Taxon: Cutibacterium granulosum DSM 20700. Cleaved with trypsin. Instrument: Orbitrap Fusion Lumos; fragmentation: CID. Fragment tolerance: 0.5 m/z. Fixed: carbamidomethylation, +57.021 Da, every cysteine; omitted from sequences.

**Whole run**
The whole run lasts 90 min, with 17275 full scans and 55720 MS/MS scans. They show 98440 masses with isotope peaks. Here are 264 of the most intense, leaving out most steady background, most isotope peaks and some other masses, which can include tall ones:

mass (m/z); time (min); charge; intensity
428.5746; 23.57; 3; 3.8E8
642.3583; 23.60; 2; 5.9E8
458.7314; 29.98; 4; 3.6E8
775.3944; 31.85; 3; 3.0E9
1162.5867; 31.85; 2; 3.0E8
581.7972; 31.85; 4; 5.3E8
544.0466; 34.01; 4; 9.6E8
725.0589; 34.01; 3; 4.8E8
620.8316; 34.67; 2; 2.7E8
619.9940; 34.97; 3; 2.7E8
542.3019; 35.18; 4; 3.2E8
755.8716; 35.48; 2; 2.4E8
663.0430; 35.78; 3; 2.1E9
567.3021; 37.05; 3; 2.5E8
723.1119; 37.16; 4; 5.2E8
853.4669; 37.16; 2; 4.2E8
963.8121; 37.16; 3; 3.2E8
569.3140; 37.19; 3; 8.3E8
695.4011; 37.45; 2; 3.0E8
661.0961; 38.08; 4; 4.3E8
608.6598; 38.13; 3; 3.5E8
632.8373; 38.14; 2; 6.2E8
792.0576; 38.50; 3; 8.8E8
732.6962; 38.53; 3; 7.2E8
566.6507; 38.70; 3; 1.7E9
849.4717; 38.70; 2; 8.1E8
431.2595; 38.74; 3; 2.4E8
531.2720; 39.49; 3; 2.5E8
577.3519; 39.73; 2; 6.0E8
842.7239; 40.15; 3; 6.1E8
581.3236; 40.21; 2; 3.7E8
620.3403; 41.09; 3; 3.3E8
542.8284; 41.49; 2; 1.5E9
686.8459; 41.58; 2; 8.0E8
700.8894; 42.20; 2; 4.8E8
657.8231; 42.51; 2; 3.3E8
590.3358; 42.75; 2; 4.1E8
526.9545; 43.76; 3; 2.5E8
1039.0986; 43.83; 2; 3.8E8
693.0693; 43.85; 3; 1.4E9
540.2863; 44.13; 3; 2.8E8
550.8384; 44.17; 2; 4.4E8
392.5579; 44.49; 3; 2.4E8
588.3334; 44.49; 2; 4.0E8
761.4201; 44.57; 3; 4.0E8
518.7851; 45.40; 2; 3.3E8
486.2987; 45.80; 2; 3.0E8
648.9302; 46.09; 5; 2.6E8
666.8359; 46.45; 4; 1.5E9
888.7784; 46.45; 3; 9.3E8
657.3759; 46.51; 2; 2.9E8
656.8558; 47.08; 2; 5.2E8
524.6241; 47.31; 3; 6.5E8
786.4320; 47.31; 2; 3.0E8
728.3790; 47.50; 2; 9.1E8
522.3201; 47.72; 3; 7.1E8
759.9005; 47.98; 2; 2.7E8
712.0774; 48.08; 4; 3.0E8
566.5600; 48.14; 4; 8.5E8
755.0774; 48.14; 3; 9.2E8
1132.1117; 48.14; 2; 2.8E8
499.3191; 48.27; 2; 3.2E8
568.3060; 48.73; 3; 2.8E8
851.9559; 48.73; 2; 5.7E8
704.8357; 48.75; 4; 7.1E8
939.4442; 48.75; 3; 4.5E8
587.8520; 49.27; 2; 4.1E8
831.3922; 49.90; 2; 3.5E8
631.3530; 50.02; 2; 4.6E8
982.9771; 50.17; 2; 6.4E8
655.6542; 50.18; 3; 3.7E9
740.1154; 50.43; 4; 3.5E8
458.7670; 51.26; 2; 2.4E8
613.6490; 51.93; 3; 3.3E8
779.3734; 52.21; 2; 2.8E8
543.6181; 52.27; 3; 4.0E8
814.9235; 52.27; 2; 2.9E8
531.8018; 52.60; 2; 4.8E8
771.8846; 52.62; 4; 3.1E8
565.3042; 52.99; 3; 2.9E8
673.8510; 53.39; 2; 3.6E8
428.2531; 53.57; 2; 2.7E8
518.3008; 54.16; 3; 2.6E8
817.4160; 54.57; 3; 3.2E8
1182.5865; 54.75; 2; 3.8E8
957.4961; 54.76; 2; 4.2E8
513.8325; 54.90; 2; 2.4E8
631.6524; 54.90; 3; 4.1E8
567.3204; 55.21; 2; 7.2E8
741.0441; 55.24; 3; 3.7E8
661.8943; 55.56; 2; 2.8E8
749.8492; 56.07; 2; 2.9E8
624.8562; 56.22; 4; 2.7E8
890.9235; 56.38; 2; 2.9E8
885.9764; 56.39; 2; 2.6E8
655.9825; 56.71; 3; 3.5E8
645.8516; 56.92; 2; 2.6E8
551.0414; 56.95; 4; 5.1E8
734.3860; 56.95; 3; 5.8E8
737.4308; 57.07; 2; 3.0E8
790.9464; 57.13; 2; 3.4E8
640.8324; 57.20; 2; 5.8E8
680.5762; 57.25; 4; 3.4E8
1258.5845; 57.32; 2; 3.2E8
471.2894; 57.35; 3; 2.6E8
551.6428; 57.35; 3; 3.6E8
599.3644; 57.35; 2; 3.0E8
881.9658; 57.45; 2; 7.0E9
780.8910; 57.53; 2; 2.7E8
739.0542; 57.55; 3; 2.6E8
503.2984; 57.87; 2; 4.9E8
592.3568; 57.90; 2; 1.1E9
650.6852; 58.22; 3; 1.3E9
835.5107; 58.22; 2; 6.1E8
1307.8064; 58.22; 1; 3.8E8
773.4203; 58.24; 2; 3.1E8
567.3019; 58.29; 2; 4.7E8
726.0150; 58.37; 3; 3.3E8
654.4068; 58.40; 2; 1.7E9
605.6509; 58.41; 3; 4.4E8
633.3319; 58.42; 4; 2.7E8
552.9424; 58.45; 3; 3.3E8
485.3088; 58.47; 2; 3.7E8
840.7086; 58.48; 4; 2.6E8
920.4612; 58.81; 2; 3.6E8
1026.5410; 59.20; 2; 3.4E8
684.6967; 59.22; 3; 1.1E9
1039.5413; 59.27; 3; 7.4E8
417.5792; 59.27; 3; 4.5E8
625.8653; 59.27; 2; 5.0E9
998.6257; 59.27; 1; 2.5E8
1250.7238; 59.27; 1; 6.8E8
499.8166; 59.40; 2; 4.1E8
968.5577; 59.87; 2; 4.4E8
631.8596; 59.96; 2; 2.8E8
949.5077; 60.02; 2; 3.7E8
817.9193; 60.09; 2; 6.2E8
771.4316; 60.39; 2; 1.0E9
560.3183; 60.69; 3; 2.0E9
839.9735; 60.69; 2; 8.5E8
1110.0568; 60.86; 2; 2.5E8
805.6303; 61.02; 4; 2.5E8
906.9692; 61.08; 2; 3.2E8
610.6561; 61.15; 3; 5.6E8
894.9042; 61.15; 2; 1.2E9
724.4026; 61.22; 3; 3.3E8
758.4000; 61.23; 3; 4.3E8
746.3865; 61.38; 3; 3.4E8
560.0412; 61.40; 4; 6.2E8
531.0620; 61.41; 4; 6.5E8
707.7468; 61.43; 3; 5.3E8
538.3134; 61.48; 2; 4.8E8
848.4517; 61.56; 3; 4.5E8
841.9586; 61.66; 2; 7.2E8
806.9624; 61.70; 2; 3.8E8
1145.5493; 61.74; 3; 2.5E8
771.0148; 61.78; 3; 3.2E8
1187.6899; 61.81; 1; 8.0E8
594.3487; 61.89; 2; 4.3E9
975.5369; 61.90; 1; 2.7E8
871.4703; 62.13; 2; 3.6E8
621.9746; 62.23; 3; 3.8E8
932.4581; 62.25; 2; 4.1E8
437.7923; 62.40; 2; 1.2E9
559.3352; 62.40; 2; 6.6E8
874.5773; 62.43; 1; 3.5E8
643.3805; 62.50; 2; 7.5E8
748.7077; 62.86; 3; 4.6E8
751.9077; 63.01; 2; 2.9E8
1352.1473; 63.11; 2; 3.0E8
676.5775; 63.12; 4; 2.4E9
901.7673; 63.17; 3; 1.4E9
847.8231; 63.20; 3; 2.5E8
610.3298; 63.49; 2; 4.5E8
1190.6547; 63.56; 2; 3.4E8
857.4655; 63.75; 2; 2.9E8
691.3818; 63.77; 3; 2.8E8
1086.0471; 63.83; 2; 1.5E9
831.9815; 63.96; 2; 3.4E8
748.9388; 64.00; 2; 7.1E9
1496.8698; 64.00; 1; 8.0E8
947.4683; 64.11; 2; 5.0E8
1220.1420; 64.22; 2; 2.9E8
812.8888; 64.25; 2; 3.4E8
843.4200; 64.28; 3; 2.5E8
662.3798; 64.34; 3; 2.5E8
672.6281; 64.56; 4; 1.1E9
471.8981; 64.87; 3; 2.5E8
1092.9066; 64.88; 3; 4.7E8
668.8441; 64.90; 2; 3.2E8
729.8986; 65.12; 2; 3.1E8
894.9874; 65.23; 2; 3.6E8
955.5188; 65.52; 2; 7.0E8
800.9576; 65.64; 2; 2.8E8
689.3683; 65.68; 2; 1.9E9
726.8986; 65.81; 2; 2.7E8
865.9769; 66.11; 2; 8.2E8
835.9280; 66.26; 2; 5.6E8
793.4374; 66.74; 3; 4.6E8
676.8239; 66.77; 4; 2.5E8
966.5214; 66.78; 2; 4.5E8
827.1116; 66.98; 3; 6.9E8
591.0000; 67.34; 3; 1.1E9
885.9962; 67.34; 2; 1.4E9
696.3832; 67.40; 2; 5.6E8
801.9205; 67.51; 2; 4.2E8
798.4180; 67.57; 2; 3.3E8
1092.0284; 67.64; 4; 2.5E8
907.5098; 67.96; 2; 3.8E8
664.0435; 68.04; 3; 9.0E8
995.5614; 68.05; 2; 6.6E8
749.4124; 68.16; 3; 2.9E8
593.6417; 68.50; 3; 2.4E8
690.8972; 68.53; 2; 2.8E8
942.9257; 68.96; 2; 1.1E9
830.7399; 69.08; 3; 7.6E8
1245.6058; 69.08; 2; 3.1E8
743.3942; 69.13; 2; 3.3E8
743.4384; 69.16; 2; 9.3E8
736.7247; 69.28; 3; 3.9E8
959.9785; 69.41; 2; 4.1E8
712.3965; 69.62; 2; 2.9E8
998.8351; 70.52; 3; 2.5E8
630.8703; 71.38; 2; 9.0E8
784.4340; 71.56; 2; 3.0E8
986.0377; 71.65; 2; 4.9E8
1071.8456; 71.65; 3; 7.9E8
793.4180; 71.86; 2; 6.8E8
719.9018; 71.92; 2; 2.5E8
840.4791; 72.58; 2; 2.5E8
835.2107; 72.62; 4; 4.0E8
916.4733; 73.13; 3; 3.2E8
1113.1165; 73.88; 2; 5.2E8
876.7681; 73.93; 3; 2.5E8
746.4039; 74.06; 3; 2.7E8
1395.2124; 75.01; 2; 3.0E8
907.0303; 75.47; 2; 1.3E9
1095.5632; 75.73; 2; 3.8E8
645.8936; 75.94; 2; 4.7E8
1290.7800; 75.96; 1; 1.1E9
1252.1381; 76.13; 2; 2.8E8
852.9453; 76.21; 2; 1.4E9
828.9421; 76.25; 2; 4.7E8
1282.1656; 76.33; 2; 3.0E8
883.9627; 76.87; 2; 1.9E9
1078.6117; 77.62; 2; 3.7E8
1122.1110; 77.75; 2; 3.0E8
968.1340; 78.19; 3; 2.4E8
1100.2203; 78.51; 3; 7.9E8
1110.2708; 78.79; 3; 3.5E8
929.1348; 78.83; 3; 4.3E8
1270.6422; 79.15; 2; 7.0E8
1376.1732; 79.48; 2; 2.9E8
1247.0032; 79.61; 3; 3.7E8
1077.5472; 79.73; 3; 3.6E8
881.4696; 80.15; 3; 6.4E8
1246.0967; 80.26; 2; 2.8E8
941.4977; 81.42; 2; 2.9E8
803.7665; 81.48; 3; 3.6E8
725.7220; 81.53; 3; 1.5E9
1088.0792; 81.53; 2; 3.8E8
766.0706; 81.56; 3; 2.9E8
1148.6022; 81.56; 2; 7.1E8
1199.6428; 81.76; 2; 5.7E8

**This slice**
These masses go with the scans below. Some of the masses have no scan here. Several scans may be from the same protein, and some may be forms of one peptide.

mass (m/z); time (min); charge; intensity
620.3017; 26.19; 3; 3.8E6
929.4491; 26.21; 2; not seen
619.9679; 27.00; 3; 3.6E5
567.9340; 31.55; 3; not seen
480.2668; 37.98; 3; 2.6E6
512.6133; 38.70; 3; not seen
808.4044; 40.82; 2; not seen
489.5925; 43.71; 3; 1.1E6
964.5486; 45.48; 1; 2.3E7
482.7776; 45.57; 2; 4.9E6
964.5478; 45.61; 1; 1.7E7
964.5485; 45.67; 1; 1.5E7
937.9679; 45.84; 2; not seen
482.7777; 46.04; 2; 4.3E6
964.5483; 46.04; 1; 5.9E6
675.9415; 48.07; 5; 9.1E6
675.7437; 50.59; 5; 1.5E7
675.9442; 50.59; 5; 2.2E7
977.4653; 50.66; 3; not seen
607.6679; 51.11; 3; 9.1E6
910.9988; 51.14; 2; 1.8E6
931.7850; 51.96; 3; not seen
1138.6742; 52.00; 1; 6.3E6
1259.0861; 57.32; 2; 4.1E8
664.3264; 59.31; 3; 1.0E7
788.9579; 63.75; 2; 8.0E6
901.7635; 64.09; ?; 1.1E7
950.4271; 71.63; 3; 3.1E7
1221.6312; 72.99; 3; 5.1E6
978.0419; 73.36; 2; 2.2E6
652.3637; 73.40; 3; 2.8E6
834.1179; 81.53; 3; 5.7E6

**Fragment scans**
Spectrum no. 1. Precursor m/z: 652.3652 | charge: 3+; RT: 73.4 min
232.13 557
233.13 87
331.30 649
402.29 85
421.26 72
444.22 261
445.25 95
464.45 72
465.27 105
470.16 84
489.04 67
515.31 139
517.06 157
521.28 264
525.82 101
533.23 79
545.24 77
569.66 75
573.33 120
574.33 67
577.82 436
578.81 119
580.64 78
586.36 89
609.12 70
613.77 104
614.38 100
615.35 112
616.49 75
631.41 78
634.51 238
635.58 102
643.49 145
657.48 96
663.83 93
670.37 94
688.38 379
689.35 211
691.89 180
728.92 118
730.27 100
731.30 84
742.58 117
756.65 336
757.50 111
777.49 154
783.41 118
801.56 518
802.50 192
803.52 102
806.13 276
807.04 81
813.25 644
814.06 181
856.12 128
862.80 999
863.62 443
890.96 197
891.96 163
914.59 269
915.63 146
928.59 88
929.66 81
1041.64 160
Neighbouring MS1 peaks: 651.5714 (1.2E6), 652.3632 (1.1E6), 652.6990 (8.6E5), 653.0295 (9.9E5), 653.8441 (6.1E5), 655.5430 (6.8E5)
Ranked matches:
- RAEVICAGALIIDELVGR (firm, 99%)
Source protein: Exopolyphosphatase (H641_09225, U1GE34)
Interpreted peaks:
862.80 b16++
331.30 y3
813.25 b15++
232.13 y2
801.56 y7
577.82 b11++
688.38 y6
756.65 b14++
914.59 y8
521.28 b10++
444.22 y4
634.51 b12++
689.35 y6 13C
890.96 b17++ or y17-H2O++
802.50 y7 13C
691.89 b13++
1041.64 b10
915.63 y8 13C
573.33 y5
783.41 b7-NH3 or y7-H2O
613.77 y12++
445.25 y4 13C
670.37 y6-H2O
928.59 b9

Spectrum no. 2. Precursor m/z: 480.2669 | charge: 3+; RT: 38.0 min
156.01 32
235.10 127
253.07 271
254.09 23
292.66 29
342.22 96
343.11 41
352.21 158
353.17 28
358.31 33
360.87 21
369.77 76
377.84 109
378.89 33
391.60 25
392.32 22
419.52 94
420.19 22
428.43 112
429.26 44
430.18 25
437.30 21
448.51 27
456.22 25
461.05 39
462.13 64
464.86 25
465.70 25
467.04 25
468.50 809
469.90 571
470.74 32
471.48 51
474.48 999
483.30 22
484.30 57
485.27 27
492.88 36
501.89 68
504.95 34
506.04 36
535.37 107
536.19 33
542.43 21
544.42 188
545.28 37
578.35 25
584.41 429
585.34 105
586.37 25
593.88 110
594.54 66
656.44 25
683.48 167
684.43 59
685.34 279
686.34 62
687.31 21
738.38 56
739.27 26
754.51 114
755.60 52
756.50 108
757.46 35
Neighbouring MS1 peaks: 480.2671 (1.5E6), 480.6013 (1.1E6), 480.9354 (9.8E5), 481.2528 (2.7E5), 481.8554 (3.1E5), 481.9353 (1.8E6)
Ranked matches: no confident match

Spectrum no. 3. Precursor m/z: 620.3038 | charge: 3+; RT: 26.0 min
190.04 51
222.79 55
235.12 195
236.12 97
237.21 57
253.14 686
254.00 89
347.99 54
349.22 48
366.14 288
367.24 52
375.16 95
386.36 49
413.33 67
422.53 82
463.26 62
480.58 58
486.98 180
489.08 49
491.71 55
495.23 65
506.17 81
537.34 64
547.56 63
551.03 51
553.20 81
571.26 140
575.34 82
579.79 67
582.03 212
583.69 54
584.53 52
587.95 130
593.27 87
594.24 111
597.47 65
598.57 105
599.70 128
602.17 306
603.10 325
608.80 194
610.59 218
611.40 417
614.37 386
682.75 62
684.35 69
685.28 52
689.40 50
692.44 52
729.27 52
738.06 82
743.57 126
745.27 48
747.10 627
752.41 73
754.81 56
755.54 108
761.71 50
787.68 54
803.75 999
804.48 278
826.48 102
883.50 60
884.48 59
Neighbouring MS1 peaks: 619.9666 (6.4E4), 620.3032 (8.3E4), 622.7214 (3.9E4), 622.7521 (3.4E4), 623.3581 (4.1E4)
Ranked matches:
- DHIENNYQVEGDLRR isolated at M+1 (good, 95%)
Source protein: Small ribosomal subunit protein uS13 (rpsM, U1GDG8)
Interpreted peaks:
803.75 y13++
253.14 b2
747.10 y12++
614.37 p-H2O+++
366.14 b3
235.12 b2-H2O
486.98 y8++
755.54 b13-H2O++
738.06 y12-H2O++
422.53 y7++
495.23 b4
367.24 b3 13C
745.27 y6

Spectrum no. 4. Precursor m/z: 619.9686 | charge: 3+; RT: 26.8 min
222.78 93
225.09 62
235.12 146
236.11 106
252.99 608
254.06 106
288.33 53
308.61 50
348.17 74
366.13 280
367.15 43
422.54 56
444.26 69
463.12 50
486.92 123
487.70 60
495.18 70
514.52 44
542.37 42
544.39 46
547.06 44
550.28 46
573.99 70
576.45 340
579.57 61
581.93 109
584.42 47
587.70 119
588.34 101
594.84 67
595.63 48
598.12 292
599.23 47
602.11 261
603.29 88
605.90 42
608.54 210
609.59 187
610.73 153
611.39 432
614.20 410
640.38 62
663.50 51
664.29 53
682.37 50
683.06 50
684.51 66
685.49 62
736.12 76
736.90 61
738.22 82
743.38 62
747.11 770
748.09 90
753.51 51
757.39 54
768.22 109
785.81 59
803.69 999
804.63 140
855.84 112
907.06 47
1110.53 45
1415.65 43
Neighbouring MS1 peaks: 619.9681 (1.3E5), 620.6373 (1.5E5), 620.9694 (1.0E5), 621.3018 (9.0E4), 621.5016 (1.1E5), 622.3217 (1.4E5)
Ranked matches:
- DHIENNYQVEGDLRR (firm, 99%)
Source protein: Small ribosomal subunit protein uS13 (rpsM, U1GDG8)
Interpreted peaks:
803.69 y13++
747.11 y12++
252.99 b2
614.20 p-H2O+++
366.13 b3
235.12 b2-H2O
486.92 y8++
581.93 y14+++
222.78 y3++
738.22 y12-H2O++ or y12-NH3++
348.17 b3-H2O
495.18 b4
444.26 y3
225.09 a2
308.61 y5++
682.37 y11++
367.15 b3 13C

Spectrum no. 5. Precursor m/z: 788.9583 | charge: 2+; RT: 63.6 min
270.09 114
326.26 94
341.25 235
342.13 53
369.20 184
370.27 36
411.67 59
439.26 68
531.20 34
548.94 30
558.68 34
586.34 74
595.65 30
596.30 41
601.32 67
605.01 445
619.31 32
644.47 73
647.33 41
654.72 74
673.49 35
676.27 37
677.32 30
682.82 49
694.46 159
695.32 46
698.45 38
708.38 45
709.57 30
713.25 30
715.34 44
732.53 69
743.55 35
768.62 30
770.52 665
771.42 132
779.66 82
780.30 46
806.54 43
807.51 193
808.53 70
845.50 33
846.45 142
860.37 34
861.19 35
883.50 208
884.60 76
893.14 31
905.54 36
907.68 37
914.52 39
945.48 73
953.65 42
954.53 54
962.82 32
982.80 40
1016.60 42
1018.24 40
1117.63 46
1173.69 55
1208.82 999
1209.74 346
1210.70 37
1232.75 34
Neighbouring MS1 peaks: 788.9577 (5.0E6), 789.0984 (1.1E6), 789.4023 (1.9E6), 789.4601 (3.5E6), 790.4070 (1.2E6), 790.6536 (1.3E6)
Ranked matches:
- LGVVPEVIPGLQEAR (firm, 99%)
Source protein: Exopolyphosphatase (H641_09225, U1GE34)
Interpreted peaks:
1208.82 y11
770.52 y7
605.01 y11++
1209.74 y11 13C
341.25 a4
883.50 y8
807.51 b8
369.20 b4
694.46 b7
771.42 y7 13C
270.09 b3
884.60 y8 13C
808.53 b8 13C
695.32 b7 13C
370.27 b4 13C
673.49 y6

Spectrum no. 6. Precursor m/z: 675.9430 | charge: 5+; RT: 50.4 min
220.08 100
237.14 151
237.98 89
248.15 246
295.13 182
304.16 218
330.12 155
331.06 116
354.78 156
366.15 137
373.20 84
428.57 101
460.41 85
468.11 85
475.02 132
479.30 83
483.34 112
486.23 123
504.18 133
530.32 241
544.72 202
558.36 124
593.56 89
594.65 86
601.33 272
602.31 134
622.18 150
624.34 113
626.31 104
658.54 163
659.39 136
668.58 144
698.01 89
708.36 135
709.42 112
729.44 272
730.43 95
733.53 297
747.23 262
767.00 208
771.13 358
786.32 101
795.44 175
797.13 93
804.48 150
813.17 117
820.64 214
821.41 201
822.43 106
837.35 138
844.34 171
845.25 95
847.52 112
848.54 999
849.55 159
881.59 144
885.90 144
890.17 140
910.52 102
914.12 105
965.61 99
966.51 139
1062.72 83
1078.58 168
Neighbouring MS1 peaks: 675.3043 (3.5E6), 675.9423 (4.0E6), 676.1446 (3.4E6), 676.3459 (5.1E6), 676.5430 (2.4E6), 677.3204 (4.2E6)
Ranked matches:
- VHELNDEQLVALRDHIENNYQVEGDLRR isolated at M+1 (tentative, 45%)
- VHELNDEQLVALRDHIENN[+0.9840]YQVEGDLRR (speculative, 20%)
- VHELNDEQLVALRDHIEN[+0.9840]NYQVEGDLRR (speculative, 15%)
- VHELNDEQLVALRDHIENNYQ[+0.9840]VEGDLRR (speculative, 10%)
Deamidation and a 13C precursor both add about 1 Da.
Source protein: Small ribosomal subunit protein uS13 (rpsM, U1GDG8)
Interpreted peaks (top candidate):
844.34 y7
1078.58 b9
354.78 b6++
237.14 b2
837.35 b7
366.15 b3
708.36 b6
483.34 b8++
845.25 y7 13C
479.30 b4

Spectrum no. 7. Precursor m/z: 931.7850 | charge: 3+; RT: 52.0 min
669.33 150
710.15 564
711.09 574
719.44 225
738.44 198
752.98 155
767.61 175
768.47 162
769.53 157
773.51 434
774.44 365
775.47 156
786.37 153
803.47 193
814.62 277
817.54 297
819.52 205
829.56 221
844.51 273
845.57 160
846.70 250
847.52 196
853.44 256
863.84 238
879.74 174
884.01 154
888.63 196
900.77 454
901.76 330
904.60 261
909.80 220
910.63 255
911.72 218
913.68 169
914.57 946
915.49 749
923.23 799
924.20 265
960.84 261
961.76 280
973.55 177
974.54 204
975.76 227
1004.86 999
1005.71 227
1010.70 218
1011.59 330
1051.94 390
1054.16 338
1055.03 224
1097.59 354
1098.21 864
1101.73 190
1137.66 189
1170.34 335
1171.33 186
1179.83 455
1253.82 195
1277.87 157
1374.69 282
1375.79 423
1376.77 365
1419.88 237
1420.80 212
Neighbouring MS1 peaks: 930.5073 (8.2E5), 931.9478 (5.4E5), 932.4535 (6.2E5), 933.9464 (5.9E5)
Ranked matches: no confident match

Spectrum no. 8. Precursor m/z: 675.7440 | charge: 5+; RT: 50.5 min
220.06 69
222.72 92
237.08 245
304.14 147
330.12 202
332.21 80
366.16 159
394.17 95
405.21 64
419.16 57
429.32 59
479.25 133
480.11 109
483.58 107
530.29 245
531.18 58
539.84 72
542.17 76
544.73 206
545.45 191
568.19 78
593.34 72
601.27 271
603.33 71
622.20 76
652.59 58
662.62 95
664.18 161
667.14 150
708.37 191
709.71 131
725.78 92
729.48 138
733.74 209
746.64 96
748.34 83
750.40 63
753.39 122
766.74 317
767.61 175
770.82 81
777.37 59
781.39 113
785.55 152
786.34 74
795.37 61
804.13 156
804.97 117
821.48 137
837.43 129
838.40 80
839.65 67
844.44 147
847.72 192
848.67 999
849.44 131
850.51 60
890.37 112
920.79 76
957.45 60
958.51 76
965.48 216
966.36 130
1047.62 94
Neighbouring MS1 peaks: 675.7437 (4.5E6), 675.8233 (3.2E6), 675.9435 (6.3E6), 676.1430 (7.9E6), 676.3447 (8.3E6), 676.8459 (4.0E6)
Ranked matches:
- VHELNDEQLVALRDHIENNYQVEGDLRR (firm, 99%)
Source protein: Small ribosomal subunit protein uS13 (rpsM, U1GDG8)
Interpreted peaks:
766.74 y19+++
237.08 b2
965.48 b8
708.37 b6
366.16 b3
844.44 y7
479.25 b4
709.71 y17+++ or b18+++
966.36 b8 13C
837.43 b7
222.72 y3++
838.40 b7 13C
568.19 y9++
539.84 b9++
593.34 b5
419.16 b7++

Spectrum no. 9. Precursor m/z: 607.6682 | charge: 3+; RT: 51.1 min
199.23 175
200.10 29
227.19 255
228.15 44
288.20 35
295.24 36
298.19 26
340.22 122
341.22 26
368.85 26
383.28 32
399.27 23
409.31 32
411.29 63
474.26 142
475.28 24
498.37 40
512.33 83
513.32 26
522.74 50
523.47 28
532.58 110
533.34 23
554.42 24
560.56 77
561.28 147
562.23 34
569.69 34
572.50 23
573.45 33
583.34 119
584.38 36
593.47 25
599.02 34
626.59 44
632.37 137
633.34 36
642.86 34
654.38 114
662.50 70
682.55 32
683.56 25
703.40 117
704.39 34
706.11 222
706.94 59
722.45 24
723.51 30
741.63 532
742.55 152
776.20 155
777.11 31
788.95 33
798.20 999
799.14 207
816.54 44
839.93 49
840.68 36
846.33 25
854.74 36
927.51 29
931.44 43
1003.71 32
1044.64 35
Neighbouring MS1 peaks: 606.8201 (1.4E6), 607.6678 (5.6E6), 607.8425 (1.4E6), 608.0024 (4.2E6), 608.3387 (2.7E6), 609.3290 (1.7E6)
Ranked matches:
- LLIASLDEQGGLVEHAR (good, 90%)
Source protein: Exopolyphosphatase (H641_09225, U1GE34)
Interpreted peaks:
798.20 y15++
741.63 y14++
227.19 b2
706.11 y13++
199.23 a2
340.22 b3
583.34 a6
532.58 y15+++
512.33 y4
662.50 y12++
411.29 b4
498.37 b5
513.32 y4 13C

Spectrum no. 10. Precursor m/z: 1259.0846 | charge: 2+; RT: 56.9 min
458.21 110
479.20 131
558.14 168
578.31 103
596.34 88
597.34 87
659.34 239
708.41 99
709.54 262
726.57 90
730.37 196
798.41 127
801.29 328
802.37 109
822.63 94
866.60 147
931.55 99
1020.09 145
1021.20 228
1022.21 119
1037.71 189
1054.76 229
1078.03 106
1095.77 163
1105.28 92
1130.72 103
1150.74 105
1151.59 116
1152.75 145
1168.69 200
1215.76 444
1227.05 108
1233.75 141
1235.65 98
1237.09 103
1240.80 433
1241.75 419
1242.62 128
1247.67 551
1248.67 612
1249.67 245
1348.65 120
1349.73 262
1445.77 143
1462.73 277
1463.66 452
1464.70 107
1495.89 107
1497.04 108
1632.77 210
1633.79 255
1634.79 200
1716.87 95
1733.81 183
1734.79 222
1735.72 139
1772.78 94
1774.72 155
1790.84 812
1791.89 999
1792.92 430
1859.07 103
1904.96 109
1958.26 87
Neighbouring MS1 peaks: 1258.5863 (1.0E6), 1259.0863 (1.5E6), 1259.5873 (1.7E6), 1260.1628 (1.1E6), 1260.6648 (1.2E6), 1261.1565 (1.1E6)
Ranked matches: not identified

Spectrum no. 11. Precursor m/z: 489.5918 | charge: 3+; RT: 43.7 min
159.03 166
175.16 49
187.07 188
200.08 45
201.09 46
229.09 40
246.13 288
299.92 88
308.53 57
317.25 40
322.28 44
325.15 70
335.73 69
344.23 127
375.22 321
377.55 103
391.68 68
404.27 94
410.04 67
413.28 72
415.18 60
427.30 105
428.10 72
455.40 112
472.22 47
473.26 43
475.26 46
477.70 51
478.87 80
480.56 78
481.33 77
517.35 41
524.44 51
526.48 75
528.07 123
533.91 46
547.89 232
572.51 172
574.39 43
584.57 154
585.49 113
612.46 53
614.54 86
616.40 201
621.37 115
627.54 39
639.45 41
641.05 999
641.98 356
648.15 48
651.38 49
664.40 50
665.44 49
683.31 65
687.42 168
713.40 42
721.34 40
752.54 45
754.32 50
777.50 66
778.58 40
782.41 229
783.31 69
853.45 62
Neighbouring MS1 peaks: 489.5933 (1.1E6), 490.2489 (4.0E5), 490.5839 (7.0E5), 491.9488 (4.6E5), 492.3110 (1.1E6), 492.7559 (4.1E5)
Ranked matches:
- SVLDAADVHALAER (good, 90%)
Source protein: Exopolyphosphatase (H641_09225, U1GE34)
Interpreted peaks:
641.05 y12++
375.22 y3
187.07 b2
159.03 a2
584.57 y11++
299.92 b3
415.18 b4
175.16 y1

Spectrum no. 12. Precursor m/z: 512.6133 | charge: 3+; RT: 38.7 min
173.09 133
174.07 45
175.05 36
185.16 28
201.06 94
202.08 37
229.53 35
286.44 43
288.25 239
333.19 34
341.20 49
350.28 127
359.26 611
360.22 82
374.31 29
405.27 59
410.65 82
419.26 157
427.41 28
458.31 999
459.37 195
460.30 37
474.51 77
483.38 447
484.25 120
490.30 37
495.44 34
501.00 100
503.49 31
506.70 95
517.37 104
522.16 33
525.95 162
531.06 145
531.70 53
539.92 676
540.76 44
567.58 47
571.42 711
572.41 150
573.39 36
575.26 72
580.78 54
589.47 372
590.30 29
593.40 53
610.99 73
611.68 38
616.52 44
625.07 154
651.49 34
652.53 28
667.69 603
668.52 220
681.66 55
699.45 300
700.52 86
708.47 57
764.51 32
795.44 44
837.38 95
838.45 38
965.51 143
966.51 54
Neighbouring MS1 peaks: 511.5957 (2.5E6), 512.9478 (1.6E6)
Against scan 8, the neutral mass is about 1838.87 Da lighter. The peaks in common include scan 8's b5, b6, b7, b7++, b8 and b9++.
Ranked matches:
- VHELNDEQLVALR (firm, 99%)
Source protein: Small ribosomal subunit protein uS13 (rpsM, U1GDG8)
Interpreted peaks:
458.31 y4
571.42 y5
539.92 b9++
359.26 y3
483.38 b8++
589.47 b10++
699.45 y6
288.25 y2
459.37 y4 13C
419.26 b7++
625.07 b11++
572.41 y5 13C
965.51 b8
350.28 y6++
506.70 p-H2O+++
837.38 b7
700.52 y6 13C
360.22 y3 13C
410.65 b7-NH3++ or b7-H2O++
708.47 b6
966.51 b8 13C
593.40 b5
838.45 b7 13C

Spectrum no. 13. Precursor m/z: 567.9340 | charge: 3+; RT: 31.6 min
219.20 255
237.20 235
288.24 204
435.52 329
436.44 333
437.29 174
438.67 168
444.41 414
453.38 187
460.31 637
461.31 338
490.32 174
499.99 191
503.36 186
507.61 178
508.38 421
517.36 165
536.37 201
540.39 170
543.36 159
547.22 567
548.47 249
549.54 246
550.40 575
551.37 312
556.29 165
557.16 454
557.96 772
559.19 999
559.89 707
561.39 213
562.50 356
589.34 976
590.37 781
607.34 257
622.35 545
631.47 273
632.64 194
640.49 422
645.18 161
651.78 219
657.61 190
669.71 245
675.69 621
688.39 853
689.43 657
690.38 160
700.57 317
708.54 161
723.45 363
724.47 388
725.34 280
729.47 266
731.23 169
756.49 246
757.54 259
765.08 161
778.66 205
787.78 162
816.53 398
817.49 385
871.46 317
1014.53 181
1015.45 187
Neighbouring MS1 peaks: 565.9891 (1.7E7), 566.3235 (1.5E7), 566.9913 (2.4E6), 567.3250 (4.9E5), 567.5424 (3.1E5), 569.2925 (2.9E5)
Ranked matches:
- DHIENNYQVEGDLR (firm, 99%)
Source protein: Small ribosomal subunit protein uS13 (rpsM, U1GDG8)
Interpreted peaks:
589.34 y5
688.39 y6
460.31 y4
547.22 y9++
557.16 b9++
816.53 y7
723.45 b6
548.47 b9-H2O++
288.24 y2
1014.53 b8
490.32 y8++

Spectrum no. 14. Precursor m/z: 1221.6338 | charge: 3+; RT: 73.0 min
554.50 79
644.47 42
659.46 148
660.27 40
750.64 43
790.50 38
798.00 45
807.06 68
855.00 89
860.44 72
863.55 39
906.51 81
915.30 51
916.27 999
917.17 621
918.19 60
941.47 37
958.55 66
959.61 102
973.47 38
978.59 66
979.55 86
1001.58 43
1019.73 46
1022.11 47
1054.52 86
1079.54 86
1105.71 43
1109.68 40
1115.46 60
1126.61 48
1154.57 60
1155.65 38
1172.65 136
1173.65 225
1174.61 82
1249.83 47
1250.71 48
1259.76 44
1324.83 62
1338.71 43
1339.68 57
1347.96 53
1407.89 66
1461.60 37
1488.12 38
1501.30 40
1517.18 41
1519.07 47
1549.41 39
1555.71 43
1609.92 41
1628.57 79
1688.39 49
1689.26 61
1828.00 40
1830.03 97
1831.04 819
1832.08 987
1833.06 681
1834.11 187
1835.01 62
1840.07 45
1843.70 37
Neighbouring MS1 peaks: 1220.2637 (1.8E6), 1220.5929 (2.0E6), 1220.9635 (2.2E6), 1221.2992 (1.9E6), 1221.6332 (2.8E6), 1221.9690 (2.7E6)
Ranked matches: no confident match

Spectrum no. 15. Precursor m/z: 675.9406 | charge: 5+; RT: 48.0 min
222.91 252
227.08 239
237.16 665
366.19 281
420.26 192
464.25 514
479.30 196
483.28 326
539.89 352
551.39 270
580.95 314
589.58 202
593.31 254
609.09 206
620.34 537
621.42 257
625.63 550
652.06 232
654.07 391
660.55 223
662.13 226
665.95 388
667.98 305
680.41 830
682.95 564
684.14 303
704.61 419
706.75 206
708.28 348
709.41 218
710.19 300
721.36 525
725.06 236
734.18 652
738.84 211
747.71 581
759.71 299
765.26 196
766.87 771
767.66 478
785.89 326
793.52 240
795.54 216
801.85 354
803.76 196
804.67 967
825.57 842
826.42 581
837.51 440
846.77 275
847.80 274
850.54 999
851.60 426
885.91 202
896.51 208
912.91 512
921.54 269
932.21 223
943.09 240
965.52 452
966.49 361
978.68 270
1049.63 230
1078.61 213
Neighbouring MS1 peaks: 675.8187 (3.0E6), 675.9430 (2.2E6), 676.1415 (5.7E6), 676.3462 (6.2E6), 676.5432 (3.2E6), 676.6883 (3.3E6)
Ranked matches:
- VHELNDEQLVALRDHIEN[+0.9840]NYQVEGDLRR (tentative, 50%)
- VHELNDEQLVALRDHIENN[+0.9840]YQVEGDLRR (speculative, 20%)
- VHELNDEQLVALRDHIENNYQ[+0.9840]VEGDLRR (speculative, 20%)
The peaks do not settle the modification site.
Source protein: Small ribosomal subunit protein uS13 (rpsM, U1GDG8)
Interpreted peaks (top candidate):
804.67 y20+++
766.87 y19+++
237.16 b2
965.52 b8
837.51 b7
539.89 b9++
708.28 b6
483.28 b8++
710.19 y17+++ or b18+++
759.71 b13++
366.19 b3
593.31 b5
222.91 y3++
1078.61 b9
885.91 b15++
589.58 b10++
479.30 b4

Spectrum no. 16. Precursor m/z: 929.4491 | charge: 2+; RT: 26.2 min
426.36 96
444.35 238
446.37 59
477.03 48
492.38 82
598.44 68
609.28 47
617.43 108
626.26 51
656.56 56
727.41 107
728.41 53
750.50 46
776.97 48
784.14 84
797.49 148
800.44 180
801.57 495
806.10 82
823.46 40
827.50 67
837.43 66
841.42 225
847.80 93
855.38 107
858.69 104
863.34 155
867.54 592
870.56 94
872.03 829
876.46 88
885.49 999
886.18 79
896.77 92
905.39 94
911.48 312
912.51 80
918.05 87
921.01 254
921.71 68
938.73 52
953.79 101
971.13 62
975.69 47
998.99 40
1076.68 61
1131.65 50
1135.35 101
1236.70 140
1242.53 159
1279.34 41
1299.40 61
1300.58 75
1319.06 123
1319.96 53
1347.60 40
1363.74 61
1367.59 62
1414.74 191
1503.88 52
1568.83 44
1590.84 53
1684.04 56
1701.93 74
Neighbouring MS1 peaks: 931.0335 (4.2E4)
Ranked matches:
- DHIENNYQVEGDLRR (firm, 99%)
Source protein: Small ribosomal subunit protein uS13 (rpsM, U1GDG8)
Interpreted peaks:
872.03 y14++
444.35 y3
1414.74 b12
1242.53 b10
727.41 y6-H2O
1135.35 y9
426.36 y3-H2O
598.44 y5-H2O
827.50 y7-NH3
1363.74 y11
1299.40 b11
477.03 b4-H2O
609.28 b5

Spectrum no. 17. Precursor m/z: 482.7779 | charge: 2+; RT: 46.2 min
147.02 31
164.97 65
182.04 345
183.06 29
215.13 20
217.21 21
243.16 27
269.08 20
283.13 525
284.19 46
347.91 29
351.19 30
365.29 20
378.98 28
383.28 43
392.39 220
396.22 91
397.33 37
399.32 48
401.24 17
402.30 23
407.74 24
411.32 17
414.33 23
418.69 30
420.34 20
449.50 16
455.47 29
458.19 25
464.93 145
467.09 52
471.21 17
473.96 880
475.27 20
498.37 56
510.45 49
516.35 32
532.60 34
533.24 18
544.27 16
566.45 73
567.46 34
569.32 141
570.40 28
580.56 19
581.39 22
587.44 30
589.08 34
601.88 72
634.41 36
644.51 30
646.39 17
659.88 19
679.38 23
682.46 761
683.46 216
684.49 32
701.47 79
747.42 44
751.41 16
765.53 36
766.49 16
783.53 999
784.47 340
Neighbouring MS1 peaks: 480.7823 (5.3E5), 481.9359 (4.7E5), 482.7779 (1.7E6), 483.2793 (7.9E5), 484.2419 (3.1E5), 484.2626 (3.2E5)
Ranked matches:
- RLEVALTY (firm, 99%)
Source protein: Small ribosomal subunit protein uS13 (rpsM, U1GDG8)
Interpreted peaks:
783.53 b7
473.96 p-H2O++
682.46 b6
283.13 y2
182.04 y1
784.47 b7 13C
392.39 b7++
683.46 b6 13C
569.32 b5
396.22 y3
498.37 b4
399.32 b3
765.53 b7-H2O
570.40 b5 13C

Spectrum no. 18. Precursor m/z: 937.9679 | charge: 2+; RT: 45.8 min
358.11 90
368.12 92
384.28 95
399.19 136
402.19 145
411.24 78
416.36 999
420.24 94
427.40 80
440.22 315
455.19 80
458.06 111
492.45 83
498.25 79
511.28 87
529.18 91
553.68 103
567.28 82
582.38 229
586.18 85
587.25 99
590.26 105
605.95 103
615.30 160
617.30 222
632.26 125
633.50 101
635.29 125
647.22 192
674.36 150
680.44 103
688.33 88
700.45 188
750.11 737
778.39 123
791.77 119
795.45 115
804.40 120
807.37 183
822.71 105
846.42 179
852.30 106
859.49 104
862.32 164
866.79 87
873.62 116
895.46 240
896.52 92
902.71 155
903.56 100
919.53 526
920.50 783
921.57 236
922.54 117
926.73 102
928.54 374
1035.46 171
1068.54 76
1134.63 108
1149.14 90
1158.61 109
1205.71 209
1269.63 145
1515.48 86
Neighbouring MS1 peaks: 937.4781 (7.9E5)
Ranked matches:
- STSTPPVAVIDCGTNSIR (good, 90%)
Source protein: Exopolyphosphatase (H641_09225, U1GE34)
Interpreted peaks:
750.11 y14++
928.54 p-H2O++
1205.71 y11
647.22 y6
807.37 y7
1035.46 y9
1134.63 y10
590.26 y5
358.11 y3-NH3
1068.54 b11

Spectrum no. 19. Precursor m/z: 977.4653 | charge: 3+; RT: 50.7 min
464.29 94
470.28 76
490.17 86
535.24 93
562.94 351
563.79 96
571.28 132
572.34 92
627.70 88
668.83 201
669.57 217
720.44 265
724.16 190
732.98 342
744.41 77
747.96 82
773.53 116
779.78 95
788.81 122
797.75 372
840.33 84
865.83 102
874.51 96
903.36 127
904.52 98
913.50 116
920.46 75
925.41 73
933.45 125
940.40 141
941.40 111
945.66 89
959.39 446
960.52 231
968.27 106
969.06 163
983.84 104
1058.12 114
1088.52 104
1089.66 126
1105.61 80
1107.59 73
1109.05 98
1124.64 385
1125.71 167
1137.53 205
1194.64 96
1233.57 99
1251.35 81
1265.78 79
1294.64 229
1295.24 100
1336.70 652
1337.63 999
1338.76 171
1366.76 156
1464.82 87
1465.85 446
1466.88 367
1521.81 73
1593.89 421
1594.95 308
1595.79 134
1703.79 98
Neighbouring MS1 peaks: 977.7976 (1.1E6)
Ranked matches:
- [-17.0265]-QCALAIGEYGSEFPSGRMEFARALMR (good, 90%)
Source protein: Uncharacterized protein (H641_05290, U1GJ08)
Interpreted peaks:
1337.63 y11
1593.89 b15
1124.64 y9
797.75 b15++
562.94 y9++
1594.95 b15 13C
1294.64 y23++
669.57 y11++
1338.76 y11 13C
1125.71 y9 13C
490.17 y4
1105.61 a11
1521.81 y13

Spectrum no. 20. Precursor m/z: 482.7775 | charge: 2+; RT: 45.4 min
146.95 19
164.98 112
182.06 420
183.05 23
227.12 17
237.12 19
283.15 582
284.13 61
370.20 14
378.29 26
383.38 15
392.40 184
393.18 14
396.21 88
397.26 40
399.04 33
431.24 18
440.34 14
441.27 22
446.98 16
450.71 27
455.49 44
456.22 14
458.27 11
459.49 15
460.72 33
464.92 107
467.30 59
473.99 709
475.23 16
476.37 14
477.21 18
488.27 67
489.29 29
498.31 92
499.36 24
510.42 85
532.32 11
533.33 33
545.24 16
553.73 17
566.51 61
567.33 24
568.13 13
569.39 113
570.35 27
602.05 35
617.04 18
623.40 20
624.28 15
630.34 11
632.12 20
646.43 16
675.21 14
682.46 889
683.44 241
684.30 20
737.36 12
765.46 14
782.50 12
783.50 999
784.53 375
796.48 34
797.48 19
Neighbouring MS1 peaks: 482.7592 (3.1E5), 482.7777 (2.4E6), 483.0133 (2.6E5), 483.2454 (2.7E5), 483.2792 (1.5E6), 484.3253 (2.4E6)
Same precursor as scan 17. The peaks in common include that scan's b4, b5, b6, b7, b7++, y1, y2 and y3.
Ranked matches:
- RLEVALTY (firm, 99%)
Source protein: Small ribosomal subunit protein uS13 (rpsM, U1GDG8)
Interpreted peaks:
783.50 b7
682.46 b6
473.99 p-H2O++
283.15 y2
182.06 y1
784.53 b7 13C
683.44 b6 13C
392.40 b7++
569.39 b5
498.31 b4
396.21 y3
467.30 y4
570.35 b5 13C
378.29 y3-H2O
499.36 b4 13C

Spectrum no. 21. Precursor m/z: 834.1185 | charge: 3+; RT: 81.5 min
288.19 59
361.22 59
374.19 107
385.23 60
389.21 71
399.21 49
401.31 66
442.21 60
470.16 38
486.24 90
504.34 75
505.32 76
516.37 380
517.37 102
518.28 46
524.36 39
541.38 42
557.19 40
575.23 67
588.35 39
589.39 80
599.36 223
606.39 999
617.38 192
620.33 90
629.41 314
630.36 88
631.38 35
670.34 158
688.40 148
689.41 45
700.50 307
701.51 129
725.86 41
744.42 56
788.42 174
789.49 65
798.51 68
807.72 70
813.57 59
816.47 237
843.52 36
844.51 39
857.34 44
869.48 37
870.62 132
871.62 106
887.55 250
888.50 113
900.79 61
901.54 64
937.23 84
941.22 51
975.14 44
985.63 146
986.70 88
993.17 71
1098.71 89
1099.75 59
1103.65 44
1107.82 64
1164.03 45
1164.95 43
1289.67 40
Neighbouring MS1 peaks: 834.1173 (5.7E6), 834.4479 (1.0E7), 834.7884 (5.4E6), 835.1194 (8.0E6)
Ranked matches:
- LSCSQLVVSEADILDGIALDLLR (firm, 99%)
Source protein: Exopolyphosphatase (H641_09225, U1GE34)
Interpreted peaks:
606.39 y11++
516.37 y4
629.41 y5
700.50 y6
887.55 b8
788.42 b7
985.63 y9
870.62 y8
701.51 y6 13C
888.50 b8 13C
517.37 y4 13C
1098.71 y10
630.36 y5 13C
986.70 y9 13C
993.17 b19++
798.51 y15-H2O++
401.31 y3
789.49 b7 13C
813.57 y7
1099.75 y10 13C
288.19 y2
361.22 b3
1103.65 b10
1289.67 b12
844.51 b16++
869.48 b8-H2O

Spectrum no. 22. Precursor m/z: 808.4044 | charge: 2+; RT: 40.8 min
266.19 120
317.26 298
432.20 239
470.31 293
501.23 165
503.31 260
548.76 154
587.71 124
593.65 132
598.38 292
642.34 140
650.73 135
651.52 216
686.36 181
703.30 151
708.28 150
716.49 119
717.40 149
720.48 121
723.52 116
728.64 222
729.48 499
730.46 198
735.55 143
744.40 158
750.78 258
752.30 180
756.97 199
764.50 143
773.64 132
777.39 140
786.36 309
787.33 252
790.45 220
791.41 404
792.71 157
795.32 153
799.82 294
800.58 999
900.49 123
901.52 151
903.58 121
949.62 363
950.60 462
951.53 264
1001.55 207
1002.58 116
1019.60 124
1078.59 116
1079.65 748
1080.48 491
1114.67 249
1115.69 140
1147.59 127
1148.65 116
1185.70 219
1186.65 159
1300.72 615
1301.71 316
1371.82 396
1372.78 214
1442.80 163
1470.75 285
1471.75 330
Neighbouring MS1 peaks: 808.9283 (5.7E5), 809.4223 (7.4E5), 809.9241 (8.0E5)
Ranked matches:
- QNASLQAAITDAEQR (speculative, 25%)
Interpreted peaks:
1470.75 y14-NH3
503.31 y4
432.20 y3
744.40 y14++
642.34 b6
903.58 y8

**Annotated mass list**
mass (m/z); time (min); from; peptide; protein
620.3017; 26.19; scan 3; DHIENNYQVEGDLRR isolated at M+1; rpsM
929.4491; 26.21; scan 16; DHIENNYQVEGDLRR; rpsM
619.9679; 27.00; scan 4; DHIENNYQVEGDLRR; rpsM
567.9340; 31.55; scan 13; DHIENNYQVEGDLR; rpsM
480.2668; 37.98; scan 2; not assigned; -
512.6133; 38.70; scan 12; VHELNDEQLVALR; rpsM
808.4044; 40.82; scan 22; QNASLQAAITDAEQR (only a guess); -
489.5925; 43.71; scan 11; SVLDAADVHALAER; Exopolyphosphatase (U1GE34)
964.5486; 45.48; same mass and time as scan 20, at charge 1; RLEVALTY; rpsM
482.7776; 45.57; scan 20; RLEVALTY; rpsM
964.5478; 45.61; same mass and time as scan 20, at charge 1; RLEVALTY; rpsM
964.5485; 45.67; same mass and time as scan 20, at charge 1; RLEVALTY; rpsM
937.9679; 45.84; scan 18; STSTPPVAVIDCGTNSIR; Exopolyphosphatase (U1GE34)
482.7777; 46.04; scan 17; RLEVALTY; rpsM
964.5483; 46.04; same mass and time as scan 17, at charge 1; RLEVALTY; rpsM
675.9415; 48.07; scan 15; VHELNDEQLVALRDHIEN[+0.9840]NYQVEGDLRR (site uncertain); rpsM
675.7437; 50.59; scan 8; VHELNDEQLVALRDHIENNYQVEGDLRR; rpsM
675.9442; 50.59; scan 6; VHELNDEQLVALRDHIENNYQVEGDLRR isolated at M+1 (uncertain); rpsM
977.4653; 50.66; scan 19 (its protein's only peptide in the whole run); [-17.0265]-QCALAIGEYGSEFPSGRMEFARALMR; Uncharacterized protein (U1GJ08) (rests on one peptide)
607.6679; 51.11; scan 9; LLIASLDEQGGLVEHAR; Exopolyphosphatase (U1GE34)
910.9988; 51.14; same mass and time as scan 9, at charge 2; LLIASLDEQGGLVEHAR; Exopolyphosphatase (U1GE34)
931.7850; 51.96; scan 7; not assigned; -
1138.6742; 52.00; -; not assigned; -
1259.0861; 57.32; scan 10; not assigned; -
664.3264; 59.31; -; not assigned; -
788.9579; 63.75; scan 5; LGVVPEVIPGLQEAR; Exopolyphosphatase (U1GE34)
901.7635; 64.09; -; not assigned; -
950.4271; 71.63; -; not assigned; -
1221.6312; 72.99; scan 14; not assigned; -
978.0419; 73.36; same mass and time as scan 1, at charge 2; RAEVICAGALIIDELVGR; Exopolyphosphatase (U1GE34)
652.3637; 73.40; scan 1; RAEVICAGALIIDELVGR; Exopolyphosphatase (U1GE34)
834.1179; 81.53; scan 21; LSCSQLVVSEADILDGIALDLLR; Exopolyphosphatase (U1GE34)

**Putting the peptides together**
- Scans 1, 5, 9, 11, 18 and 21: 6 peptides of Exopolyphosphatase (H641_09225, U1GE34). These scans cover residues 2-36, 105-119, 237-250 and 269-309 of its 310 residues.
- Scans 3, 4, 6, 8, 12, 13, 15, 16, 17 and 20: 5 peptides of Small ribosomal subunit protein uS13 (rpsM, U1GDG8). These scans cover residues 14-21 and 45-72 of its 124 residues.